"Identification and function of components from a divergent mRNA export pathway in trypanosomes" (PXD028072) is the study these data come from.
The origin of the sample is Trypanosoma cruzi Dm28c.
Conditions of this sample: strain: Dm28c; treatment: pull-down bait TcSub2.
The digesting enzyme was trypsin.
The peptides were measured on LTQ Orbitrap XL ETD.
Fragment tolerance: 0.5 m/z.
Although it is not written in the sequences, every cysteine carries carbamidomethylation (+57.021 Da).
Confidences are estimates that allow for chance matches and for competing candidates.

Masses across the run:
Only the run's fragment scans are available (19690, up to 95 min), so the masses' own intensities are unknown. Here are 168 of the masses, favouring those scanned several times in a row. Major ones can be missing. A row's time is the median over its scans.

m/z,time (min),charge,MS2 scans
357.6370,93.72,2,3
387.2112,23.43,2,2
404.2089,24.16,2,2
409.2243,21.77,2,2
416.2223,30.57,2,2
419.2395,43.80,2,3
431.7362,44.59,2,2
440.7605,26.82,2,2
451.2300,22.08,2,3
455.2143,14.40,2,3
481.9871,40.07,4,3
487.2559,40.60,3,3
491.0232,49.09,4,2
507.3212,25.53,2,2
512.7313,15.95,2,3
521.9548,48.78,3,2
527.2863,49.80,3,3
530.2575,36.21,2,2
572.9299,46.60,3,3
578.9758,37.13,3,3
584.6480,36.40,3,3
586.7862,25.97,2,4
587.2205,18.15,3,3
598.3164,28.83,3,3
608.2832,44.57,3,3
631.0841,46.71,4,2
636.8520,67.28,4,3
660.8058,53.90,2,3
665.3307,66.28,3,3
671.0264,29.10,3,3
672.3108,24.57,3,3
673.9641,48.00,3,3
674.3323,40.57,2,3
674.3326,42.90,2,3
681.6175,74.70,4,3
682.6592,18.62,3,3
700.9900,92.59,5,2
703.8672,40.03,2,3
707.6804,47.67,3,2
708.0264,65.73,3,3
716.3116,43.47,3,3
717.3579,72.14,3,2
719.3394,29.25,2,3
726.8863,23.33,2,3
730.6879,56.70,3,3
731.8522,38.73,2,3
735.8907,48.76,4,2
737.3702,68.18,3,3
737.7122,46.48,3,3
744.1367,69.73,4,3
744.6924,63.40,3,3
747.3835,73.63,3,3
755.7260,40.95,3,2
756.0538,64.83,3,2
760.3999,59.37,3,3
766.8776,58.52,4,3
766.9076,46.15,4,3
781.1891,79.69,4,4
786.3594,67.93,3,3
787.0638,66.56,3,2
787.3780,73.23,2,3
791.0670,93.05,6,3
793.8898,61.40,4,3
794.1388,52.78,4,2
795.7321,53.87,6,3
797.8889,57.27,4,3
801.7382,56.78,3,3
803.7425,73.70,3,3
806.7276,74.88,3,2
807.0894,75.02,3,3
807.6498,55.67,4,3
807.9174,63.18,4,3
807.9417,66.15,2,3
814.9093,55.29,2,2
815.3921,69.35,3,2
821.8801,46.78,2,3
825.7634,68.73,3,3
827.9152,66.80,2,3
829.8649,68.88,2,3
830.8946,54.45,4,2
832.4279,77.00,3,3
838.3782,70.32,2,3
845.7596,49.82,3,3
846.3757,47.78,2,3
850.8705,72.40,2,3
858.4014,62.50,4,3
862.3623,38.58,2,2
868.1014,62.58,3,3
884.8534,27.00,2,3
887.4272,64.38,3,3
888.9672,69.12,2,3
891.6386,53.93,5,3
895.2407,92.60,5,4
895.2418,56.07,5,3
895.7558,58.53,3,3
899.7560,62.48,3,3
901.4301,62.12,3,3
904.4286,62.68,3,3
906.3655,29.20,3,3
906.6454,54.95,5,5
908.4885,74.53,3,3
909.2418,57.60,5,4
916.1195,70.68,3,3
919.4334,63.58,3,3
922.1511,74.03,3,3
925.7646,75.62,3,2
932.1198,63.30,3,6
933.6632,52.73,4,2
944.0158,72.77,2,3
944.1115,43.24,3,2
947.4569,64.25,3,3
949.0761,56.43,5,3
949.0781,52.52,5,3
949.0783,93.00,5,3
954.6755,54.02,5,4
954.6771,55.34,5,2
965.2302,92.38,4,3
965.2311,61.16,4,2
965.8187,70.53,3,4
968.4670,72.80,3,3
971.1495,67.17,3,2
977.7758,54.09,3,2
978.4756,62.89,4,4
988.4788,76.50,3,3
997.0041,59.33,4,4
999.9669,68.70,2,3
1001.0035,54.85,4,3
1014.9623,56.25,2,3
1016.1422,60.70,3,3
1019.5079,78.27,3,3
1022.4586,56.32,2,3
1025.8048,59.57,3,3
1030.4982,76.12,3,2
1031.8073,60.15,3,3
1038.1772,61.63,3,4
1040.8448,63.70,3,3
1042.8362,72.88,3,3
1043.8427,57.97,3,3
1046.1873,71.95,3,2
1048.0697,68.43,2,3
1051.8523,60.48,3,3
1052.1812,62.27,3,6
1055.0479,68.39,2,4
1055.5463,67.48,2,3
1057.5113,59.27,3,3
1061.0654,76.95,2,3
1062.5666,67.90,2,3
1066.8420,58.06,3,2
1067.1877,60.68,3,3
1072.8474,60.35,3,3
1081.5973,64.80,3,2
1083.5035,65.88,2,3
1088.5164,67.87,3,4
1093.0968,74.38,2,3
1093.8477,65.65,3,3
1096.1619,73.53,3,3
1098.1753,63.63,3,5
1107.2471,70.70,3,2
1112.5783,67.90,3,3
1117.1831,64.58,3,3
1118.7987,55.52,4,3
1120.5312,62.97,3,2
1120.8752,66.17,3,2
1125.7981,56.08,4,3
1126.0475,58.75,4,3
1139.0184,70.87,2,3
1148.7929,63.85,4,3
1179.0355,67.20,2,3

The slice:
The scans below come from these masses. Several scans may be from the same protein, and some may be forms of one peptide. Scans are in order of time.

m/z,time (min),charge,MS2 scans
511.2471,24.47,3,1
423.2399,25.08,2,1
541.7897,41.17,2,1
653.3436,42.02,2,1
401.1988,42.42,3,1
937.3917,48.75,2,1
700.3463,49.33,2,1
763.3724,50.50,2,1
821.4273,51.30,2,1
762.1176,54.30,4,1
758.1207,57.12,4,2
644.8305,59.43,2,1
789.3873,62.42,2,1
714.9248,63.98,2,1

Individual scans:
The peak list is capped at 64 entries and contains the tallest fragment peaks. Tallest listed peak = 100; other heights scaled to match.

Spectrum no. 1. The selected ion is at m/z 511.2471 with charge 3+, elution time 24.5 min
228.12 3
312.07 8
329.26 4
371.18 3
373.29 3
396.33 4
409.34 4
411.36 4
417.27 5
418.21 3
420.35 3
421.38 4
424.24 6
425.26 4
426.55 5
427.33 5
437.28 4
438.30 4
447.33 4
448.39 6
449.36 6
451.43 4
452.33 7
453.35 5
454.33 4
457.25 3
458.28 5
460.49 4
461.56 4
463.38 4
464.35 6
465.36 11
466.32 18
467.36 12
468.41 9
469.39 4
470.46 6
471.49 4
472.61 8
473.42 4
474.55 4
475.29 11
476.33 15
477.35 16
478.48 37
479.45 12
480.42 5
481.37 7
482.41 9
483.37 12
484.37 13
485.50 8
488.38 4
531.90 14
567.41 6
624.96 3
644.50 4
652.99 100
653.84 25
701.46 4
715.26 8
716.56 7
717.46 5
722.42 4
Proposed sequence: VKGNAPLHCCGYR - 0.99
From: Nucleoplasmin-like domain-containing protein (C4B63_78g25, A0A2V2UVY3)
Matched peaks: b2 228.12, y12³⁺ 478.48, y7²⁺ 483.37, y8²⁺ 531.90, y11²⁺ 652.99, y5 715.26

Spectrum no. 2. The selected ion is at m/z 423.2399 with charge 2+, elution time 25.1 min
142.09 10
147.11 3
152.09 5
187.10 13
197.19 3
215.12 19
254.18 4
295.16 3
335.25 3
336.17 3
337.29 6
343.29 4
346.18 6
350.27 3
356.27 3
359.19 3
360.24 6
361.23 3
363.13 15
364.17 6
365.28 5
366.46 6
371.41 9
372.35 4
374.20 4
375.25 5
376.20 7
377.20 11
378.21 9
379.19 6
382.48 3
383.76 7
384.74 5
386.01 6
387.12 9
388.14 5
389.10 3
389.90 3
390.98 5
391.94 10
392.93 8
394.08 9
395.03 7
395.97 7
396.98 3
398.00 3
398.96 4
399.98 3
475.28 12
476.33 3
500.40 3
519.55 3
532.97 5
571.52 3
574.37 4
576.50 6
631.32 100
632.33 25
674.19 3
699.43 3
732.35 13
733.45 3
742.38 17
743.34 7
Proposed sequence: LTGVEAQK - 0.99
From: T-complex protein 1 subunit epsilon (TCDM_04420, V5DHJ5)
Matched peaks: y1 147.11, a2 187.10, b2-H2O 197.19, b2 215.12, b3-H2O 254.18, y3 346.18, y4 475.28, y4+i 476.33, b5 500.40, y5 574.37, y6 631.32, y6+i 632.33, b7 699.43, y7 732.35, y7+i 733.45

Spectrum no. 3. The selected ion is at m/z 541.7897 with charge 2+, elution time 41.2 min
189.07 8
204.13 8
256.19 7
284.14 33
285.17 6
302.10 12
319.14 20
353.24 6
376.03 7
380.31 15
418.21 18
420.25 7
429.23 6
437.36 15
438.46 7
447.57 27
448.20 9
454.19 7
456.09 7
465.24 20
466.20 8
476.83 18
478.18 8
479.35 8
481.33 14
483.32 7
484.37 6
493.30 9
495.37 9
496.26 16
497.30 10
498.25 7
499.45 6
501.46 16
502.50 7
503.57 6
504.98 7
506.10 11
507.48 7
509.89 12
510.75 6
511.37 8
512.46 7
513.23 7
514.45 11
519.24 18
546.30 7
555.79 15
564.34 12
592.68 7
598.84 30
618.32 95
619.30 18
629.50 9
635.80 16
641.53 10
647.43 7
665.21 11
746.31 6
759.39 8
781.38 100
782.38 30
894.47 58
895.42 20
Proposed sequence: STLYVTVDGK - 0.99
From: Nucleoplasmin-like domain-containing protein (C4B63_78g25, A0A2V2UVY3)
Matched peaks: b2 189.07, y2 204.13, b3-H2O 284.14, b3 302.10, y3 319.14, y4 418.21, b4-NH3 or y8²⁺ 448.20, b4 465.24, b4+i 466.20, y5 519.24, b5-H2O 546.30, b5 564.34, y6 618.32, y6+i 619.30, b6-H2O 647.43, b6 665.21, b7-H2O 746.31, y7 781.38, y7+i 782.38, y8 894.47, y8+i 895.42

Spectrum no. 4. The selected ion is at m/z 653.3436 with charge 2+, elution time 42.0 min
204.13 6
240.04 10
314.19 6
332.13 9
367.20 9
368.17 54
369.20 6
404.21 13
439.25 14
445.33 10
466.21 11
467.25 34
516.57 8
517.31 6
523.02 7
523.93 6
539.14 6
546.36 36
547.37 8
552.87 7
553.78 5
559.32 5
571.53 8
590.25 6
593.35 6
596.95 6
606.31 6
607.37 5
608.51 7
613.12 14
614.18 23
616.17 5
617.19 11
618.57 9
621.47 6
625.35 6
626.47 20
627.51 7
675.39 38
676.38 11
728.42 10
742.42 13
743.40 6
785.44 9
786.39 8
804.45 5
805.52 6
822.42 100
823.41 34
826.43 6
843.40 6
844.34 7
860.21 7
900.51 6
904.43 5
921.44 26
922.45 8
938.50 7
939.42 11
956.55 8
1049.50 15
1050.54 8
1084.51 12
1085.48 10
Proposed sequence: QQQVFETLQGK - 0.99
From: T-complex protein 1 subunit epsilon (TCDM_04420, V5DHJ5)
Matched peaks: y2 204.13, b2-NH3 240.04, y3-H2O 314.19, y3 332.13, b3-H2O 367.20, b3-NH3 368.17, b3-NH3+i 369.20, y4 445.33, b4-H2O 466.21, b4-NH3 467.25, y5 546.36, y5+i 547.37, y6 675.39, y6+i 676.38, b6-H2O 742.42, y7-H2O 804.45, y7 822.42, y7+i 823.41, b7-H2O 843.40, b7-NH3 844.34, y8-NH3 904.43, y8 921.44, y8+i 922.45, b8-H2O 956.55, y9 1049.50, y9+i 1050.54, b9-H2O 1084.51

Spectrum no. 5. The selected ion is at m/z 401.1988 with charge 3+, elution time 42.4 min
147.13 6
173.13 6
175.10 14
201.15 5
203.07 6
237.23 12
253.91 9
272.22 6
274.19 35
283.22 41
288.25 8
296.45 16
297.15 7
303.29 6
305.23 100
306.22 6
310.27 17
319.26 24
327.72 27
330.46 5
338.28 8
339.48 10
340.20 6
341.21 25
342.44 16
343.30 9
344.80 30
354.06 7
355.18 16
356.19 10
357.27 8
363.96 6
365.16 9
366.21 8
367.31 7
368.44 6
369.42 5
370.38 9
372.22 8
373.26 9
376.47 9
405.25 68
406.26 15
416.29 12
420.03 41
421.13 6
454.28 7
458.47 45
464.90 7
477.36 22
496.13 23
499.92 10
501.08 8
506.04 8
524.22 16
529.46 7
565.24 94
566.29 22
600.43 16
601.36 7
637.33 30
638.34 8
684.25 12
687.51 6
Proposed sequence: SLHDALCMVR - 0.99
From: T-complex protein 1 subunit epsilon (TCDM_04420, V5DHJ5)
Matched peaks: a2 173.13, y1 175.10, b2 201.15, y3²⁺ 203.07, y2 274.19, y4²⁺ 283.22, b6-H2O²⁺ or a3 310.27, b6²⁺ 319.26, b3 338.28, y3 405.25, y3+i 406.26, b8²⁺ 464.90, b5 524.22, y4 565.24, y4+i 566.29, b6 637.33, b6+i 638.34

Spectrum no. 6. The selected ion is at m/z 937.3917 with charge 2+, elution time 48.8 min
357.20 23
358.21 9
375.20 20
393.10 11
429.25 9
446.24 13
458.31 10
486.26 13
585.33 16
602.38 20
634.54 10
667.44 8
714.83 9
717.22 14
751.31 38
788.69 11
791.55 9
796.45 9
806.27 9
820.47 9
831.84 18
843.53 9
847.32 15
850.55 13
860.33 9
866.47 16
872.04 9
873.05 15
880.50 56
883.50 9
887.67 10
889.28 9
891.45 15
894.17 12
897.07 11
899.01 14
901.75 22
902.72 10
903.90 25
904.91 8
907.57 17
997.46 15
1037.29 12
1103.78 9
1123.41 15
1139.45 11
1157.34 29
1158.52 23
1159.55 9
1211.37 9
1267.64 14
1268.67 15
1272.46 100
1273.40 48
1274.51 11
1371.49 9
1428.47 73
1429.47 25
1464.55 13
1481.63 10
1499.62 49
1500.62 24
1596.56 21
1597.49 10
Proposed sequence: NPYAGVDCMDSGTIDMK - 0.99
From: T-complex protein 1 subunit epsilon (TCDM_04420, V5DHJ5)
Matched peaks: b3-H2O 357.20, b3 375.20, y3 393.10, b4-NH3 429.25, b4 446.24, b5-NH3 486.26, b6-NH3 585.33, b6 602.38, y13²⁺ 714.83, b7 717.22, y7 751.31, y15²⁺ 831.84, b8-NH3 860.33, y8 866.47, y16²⁺ 880.50, y9 997.46, b10 1123.41, y10-H2O 1139.45, y10 1157.34, y10+i 1158.52, b12 1267.64, y11 1272.46, y11+i 1273.40, y12 1371.49, y13 1428.47, y13+i 1429.47, b14-NH3 1464.55, b14 1481.63, y14 1499.62, y14+i 1500.62, b15 1596.56, b15+i 1597.49

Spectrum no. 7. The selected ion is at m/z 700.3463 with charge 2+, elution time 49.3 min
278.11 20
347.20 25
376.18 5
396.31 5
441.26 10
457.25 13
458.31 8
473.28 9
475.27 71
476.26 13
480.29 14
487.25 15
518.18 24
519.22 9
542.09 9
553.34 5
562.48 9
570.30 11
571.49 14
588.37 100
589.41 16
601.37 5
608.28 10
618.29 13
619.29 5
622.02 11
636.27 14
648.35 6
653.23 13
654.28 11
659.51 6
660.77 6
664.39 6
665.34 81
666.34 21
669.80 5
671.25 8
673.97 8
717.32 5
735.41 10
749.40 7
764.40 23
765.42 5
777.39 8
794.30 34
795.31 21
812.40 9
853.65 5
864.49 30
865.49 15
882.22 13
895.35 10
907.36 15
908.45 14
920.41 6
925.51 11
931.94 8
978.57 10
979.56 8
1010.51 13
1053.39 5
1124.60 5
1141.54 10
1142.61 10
Proposed sequence: EEYNYLLQTAR - 0.99
From: T-complex protein 1 subunit epsilon (TCDM_04420, V5DHJ5)
Matched peaks: y3 347.20, y4-H2O 457.25, y4 475.27, y4+i 476.26, b4-H2O 518.18, y5-H2O 570.30, y9²⁺ 571.49, y5 588.37, y5+i 589.41, a5 671.25, b6-H2O 794.30, b6 812.40, y7 864.49, y7+i 865.49, b7-H2O 907.36, b7 925.51, y8 978.57, y8+i 979.56, b8 1053.39, y9-NH3 1124.60, y9 1141.54

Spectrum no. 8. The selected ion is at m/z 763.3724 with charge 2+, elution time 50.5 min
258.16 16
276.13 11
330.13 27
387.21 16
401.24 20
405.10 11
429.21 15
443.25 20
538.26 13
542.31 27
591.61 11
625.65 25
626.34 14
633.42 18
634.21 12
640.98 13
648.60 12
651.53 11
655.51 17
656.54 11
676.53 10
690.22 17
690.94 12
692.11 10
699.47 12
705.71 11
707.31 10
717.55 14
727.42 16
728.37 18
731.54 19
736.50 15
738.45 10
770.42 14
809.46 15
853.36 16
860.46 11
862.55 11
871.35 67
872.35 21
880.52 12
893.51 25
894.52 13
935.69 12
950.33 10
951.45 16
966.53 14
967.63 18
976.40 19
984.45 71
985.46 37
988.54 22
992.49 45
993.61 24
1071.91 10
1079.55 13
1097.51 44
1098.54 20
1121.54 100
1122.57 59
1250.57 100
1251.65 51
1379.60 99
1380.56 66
Proposed sequence: VDDVILTHVEEEQ - 0.99
From: T-complex protein 1 subunit epsilon (TCDM_04420, V5DHJ5)
Matched peaks: y2 276.13, b3 330.13, a4 401.24, y3 405.10, b4 429.21, b5 542.31, a7 728.37, b7-H2O 738.45, y6 770.42, y7-H2O 853.36, y7 871.35, y7+i 872.35, b8 893.51, b8+i 894.52, y8 984.45, y8+i 985.46, b9 992.49, b9+i 993.61, y9-H2O 1079.55, y9 1097.51, y9+i 1098.54, b10 1121.54, b10+i 1122.57, b11 1250.57, b11+i 1251.65, b12 1379.60, b12+i 1380.56

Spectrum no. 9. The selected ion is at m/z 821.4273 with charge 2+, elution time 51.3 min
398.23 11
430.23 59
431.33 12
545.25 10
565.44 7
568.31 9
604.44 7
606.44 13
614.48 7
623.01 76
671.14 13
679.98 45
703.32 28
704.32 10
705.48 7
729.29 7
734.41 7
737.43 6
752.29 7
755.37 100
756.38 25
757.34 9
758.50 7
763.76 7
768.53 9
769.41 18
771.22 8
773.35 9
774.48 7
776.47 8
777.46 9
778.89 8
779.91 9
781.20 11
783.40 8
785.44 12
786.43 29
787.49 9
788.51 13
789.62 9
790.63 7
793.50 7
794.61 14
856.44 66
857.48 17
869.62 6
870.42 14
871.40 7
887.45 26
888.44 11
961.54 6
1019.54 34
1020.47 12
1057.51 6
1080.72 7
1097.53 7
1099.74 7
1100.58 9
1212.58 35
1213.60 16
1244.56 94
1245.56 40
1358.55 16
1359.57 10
Proposed sequence: ALVNPQYTPLDPEGK - 0.99
From: BRCT domain-containing protein (TCDM_05684, V5AY93)
Matched peaks: b4 398.23, y4 430.23, y4+i 431.33, y5 545.25, y10-H2O²⁺ 565.44, b6-NH3 606.44, y11²⁺ 623.01, y12²⁺ 679.98, y13²⁺ 729.29, y7-H2O 737.43, y7 755.37, y7+i 756.38, b7-NH3 769.41, b7 786.43, b7+i 787.49, y8 856.44, y8+i 857.48, b8-NH3 870.42, b8-NH3+i 871.40, b8 887.45, b8+i 888.44, y9 1019.54, y9+i 1020.47, b10 1097.53, b11 1212.58, b11+i 1213.60, y11 1244.56, y11+i 1245.56, y12 1358.55, y12+i 1359.57

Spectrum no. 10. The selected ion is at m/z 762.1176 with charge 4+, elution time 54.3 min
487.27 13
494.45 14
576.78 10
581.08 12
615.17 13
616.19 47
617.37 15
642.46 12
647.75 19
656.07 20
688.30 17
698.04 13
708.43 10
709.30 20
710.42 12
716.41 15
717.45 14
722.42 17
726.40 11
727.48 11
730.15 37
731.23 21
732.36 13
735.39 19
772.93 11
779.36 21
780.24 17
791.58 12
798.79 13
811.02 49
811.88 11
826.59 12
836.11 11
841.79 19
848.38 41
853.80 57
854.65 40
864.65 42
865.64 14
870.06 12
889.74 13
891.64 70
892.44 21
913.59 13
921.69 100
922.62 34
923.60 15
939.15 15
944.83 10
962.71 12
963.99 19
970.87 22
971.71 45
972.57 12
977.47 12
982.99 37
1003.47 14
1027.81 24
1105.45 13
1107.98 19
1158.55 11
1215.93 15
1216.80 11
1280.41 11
Proposed sequence: VGGCLEDTCLVNGIVLDKDFSHPQM[Oxidation]PK - 0.99
From: T-complex protein 1 subunit epsilon (TCDM_04420, V5DHJ5)
Matched peaks: b5 487.27, y5 or b6 616.19, b13²⁺ 688.30, y13²⁺ 779.36, y21³⁺ or b22³⁺ 811.02, y14²⁺ 836.11, y22³⁺ 853.80, y15²⁺ 864.65, y23³⁺ 891.64, y16²⁺ 921.69, y17²⁺ 970.87, y26³⁺ 982.99, y18²⁺ 1027.81, b10 1105.45, y21²⁺ or b22²⁺ 1215.93, y22²⁺ 1280.41

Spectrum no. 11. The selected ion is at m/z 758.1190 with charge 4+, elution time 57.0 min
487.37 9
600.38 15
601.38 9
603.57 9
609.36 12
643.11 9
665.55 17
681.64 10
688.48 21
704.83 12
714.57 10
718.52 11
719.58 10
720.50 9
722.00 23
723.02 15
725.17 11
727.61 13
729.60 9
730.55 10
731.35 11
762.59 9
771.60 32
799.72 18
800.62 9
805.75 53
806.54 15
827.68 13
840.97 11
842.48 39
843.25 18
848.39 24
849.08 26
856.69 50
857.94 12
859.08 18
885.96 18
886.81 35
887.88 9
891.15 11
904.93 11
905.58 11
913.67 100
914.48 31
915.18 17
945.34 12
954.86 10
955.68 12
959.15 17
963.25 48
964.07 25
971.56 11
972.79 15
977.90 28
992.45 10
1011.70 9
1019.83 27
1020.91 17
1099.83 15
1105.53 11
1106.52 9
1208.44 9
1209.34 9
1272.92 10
Relative to scan 10, this peptide measures about 15.99 Da lighter. Shared peaks include scan 10's b5, b10 and b13²⁺. Moved by the same mass, divided by the ion's charge: that scan's y13²⁺ to 771.60, y15²⁺ to 856.69, y16²⁺ to 913.67, y17²⁺ to 963.25, y18²⁺ to 1019.83.
Proposed sequence: VGGCLEDTCLVNGIVLDKDFSHPQMPK - 0.99
From: T-complex protein 1 subunit epsilon (TCDM_04420, V5DHJ5)
Matched peaks: b5 487.37, y5 600.38, y11²⁺ 665.55, b13²⁺ 688.48, b7 731.35, y13²⁺ 771.60, y21³⁺ 805.75, y15²⁺ 856.69, y16²⁺ 913.67, y17²⁺ 963.25, y8 971.56, b18²⁺ 972.79, b9 992.45, y18²⁺ 1019.83, y19²⁺ 1099.83, b10 1105.53, b10+i 1106.52

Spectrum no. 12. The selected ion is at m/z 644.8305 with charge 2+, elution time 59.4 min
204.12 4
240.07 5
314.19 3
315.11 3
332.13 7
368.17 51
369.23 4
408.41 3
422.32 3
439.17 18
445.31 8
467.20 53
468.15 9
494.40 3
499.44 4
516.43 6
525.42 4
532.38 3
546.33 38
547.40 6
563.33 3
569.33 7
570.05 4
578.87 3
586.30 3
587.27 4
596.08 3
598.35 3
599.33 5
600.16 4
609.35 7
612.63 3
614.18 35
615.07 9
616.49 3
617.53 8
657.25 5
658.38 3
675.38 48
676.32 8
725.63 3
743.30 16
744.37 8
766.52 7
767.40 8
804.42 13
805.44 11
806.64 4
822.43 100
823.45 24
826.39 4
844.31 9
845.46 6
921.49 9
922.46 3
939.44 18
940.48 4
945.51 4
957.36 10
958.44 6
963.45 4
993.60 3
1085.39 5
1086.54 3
Relative to scan 4, this peptide measures about 17.03 Da lighter. The peaks in common include that scan's y2, y3, y4, y5, y6, y7 and y8.
Proposed sequence: [Gln->pyro-Glu]-QQQVFETLQGK - 0.99
From: T-complex protein 1 subunit epsilon (TCDM_04420, V5DHJ5)
Matched peaks: y2 204.12, b2 240.07, y3-H2O 314.19, y3-NH3 315.11, y3 332.13, b3 368.17, b3+i 369.23, a4 439.17, y4 445.31, b4 467.20, b4+i 468.15, y9²⁺ 525.42, y5 546.33, y5+i 547.40, a5 586.30, b5 614.18, b5+i 615.07, y6-H2O 657.25, y6 675.38, y6+i 676.32, b6 743.30, b6+i 744.37, y7-H2O 804.42, y7 822.43, y7+i 823.45, b7-H2O 826.39, b7 844.31, b7+i 845.46, y8 921.49, y8+i 922.46, b8-H2O 939.44, b8 957.36, b8+i 958.44

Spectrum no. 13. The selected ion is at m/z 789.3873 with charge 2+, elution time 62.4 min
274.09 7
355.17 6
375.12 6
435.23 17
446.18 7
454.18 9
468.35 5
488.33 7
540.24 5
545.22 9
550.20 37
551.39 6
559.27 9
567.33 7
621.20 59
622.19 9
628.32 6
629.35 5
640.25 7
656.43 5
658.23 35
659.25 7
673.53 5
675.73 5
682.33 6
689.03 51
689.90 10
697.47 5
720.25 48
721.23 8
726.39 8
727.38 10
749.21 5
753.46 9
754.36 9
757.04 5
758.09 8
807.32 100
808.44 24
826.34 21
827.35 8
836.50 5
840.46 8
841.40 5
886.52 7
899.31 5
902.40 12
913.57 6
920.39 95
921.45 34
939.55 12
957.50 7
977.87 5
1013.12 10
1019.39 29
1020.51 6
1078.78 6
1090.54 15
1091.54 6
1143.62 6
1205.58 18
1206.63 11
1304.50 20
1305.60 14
Proposed sequence: ICVDAVLSVADMER - 0.99
From: T-complex protein 1 subunit epsilon (TCDM_04420, V5DHJ5)
Matched peaks: b2 274.09, b3-H2O 355.17, y3 435.23, y4 550.20, y4+i 551.39, b5 559.27, y5 621.20, y5+i 622.19, b6-H2O 640.25, b6 658.23, b6+i 659.25, y6 720.25, y6+i 721.23, b7-H2O 753.46, b7-NH3 754.36, y7 807.32, y7+i 808.44, b8-H2O 840.46, y8-H2O 902.40, y8 920.39, y8+i 921.45, b9-H2O 939.55, b9 957.50, y9 1019.39, y9+i 1020.51, y10 1090.54, y10+i 1091.54, b11 1143.62, y11 1205.58, y11+i 1206.63, y12 1304.50, y12+i 1305.60

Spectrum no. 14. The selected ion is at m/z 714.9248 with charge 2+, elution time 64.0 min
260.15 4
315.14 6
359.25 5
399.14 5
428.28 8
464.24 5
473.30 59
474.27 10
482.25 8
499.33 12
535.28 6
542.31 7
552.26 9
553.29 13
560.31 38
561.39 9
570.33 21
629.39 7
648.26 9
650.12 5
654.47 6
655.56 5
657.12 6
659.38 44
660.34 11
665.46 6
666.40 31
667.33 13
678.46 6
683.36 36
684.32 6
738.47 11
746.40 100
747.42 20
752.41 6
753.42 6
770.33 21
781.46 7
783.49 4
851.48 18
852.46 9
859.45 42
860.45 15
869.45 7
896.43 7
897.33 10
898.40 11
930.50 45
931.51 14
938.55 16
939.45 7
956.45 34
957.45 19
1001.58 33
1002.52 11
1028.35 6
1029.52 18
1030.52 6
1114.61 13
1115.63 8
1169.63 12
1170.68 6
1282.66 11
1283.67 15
Proposed sequence: SNILAAISVSNVLK - 0.99
From: T-complex protein 1 subunit epsilon (TCDM_04420, V5DHJ5)
Matched peaks: y2 260.15, b3 315.14, y3 359.25, b4 428.28, y4 473.30, y4+i 474.27, b5-NH3 482.25, b5 499.33, b6-H2O 552.26, b6-NH3 553.29, y5 560.31, y5+i 561.39, b6 570.33, y6 659.38, y6+i 660.34, b7-H2O 665.46, b7 683.36, b7+i 684.32, y7 746.40, y7+i 747.42, b8-H2O 752.41, b8 770.33, b9-H2O 851.48, y8 859.45, y8+i 860.45, b9 869.45, y9 930.50, y9+i 931.51, b10-H2O 938.55, b10 956.45, b10+i 957.45, y10 1001.58, y10+i 1002.52, y11 1114.61, y11+i 1115.63, b12 1169.63, b12+i 1170.68, b13 1282.66

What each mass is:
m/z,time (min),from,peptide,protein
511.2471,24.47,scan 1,VKGNAPLHCCGYR,Nucleoplasmin-like domain-containing protein (A0A2V2UVY3)
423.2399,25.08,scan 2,LTGVEAQK,T-complex protein 1 subunit epsilon (V5DHJ5)
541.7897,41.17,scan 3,STLYVTVDGK,Nucleoplasmin-like domain-containing protein (A0A2V2UVY3)
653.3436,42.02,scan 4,QQQVFETLQGK,T-complex protein 1 subunit epsilon (V5DHJ5)
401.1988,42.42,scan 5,SLHDALCMVR,T-complex protein 1 subunit epsilon (V5DHJ5)
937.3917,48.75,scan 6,NPYAGVDCMDSGTIDMK,T-complex protein 1 subunit epsilon (V5DHJ5)
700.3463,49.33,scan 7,EEYNYLLQTAR,T-complex protein 1 subunit epsilon (V5DHJ5)
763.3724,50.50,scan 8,VDDVILTHVEEEQ,T-complex protein 1 subunit epsilon (V5DHJ5)
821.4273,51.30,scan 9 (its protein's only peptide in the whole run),ALVNPQYTPLDPEGK,BRCT domain-containing protein (V5AY93) (rests on one peptide)
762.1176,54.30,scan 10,VGGCLEDTCLVNGIVLDKDFSHPQM[Oxidation]PK,T-complex protein 1 subunit epsilon (V5DHJ5)
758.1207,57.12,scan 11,VGGCLEDTCLVNGIVLDKDFSHPQMPK,T-complex protein 1 subunit epsilon (V5DHJ5)
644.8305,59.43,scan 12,[Gln->pyro-Glu]-QQQVFETLQGK,T-complex protein 1 subunit epsilon (V5DHJ5)
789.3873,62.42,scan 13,ICVDAVLSVADMER,T-complex protein 1 subunit epsilon (V5DHJ5)
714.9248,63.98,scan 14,SNILAAISVSNVLK,T-complex protein 1 subunit epsilon (V5DHJ5)

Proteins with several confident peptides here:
- Scans 1 and 3: 2 peptides of Nucleoplasmin-like domain-containing protein (C4B63_78g25, A0A2V2UVY3). These scans cover residues 40-49 and 81-93 of its 386 residues.
- Scans 2, 4, 5, 6, 7, 8, 10, 11, 12, 13 and 14: 9 peptides of T-complex protein 1 subunit epsilon (TCDM_04420, V5DHJ5). These scans cover residues 24-45, 156-166, 184-197, 211-237, 397-406, 482-509 and 526-538 of its 538 residues.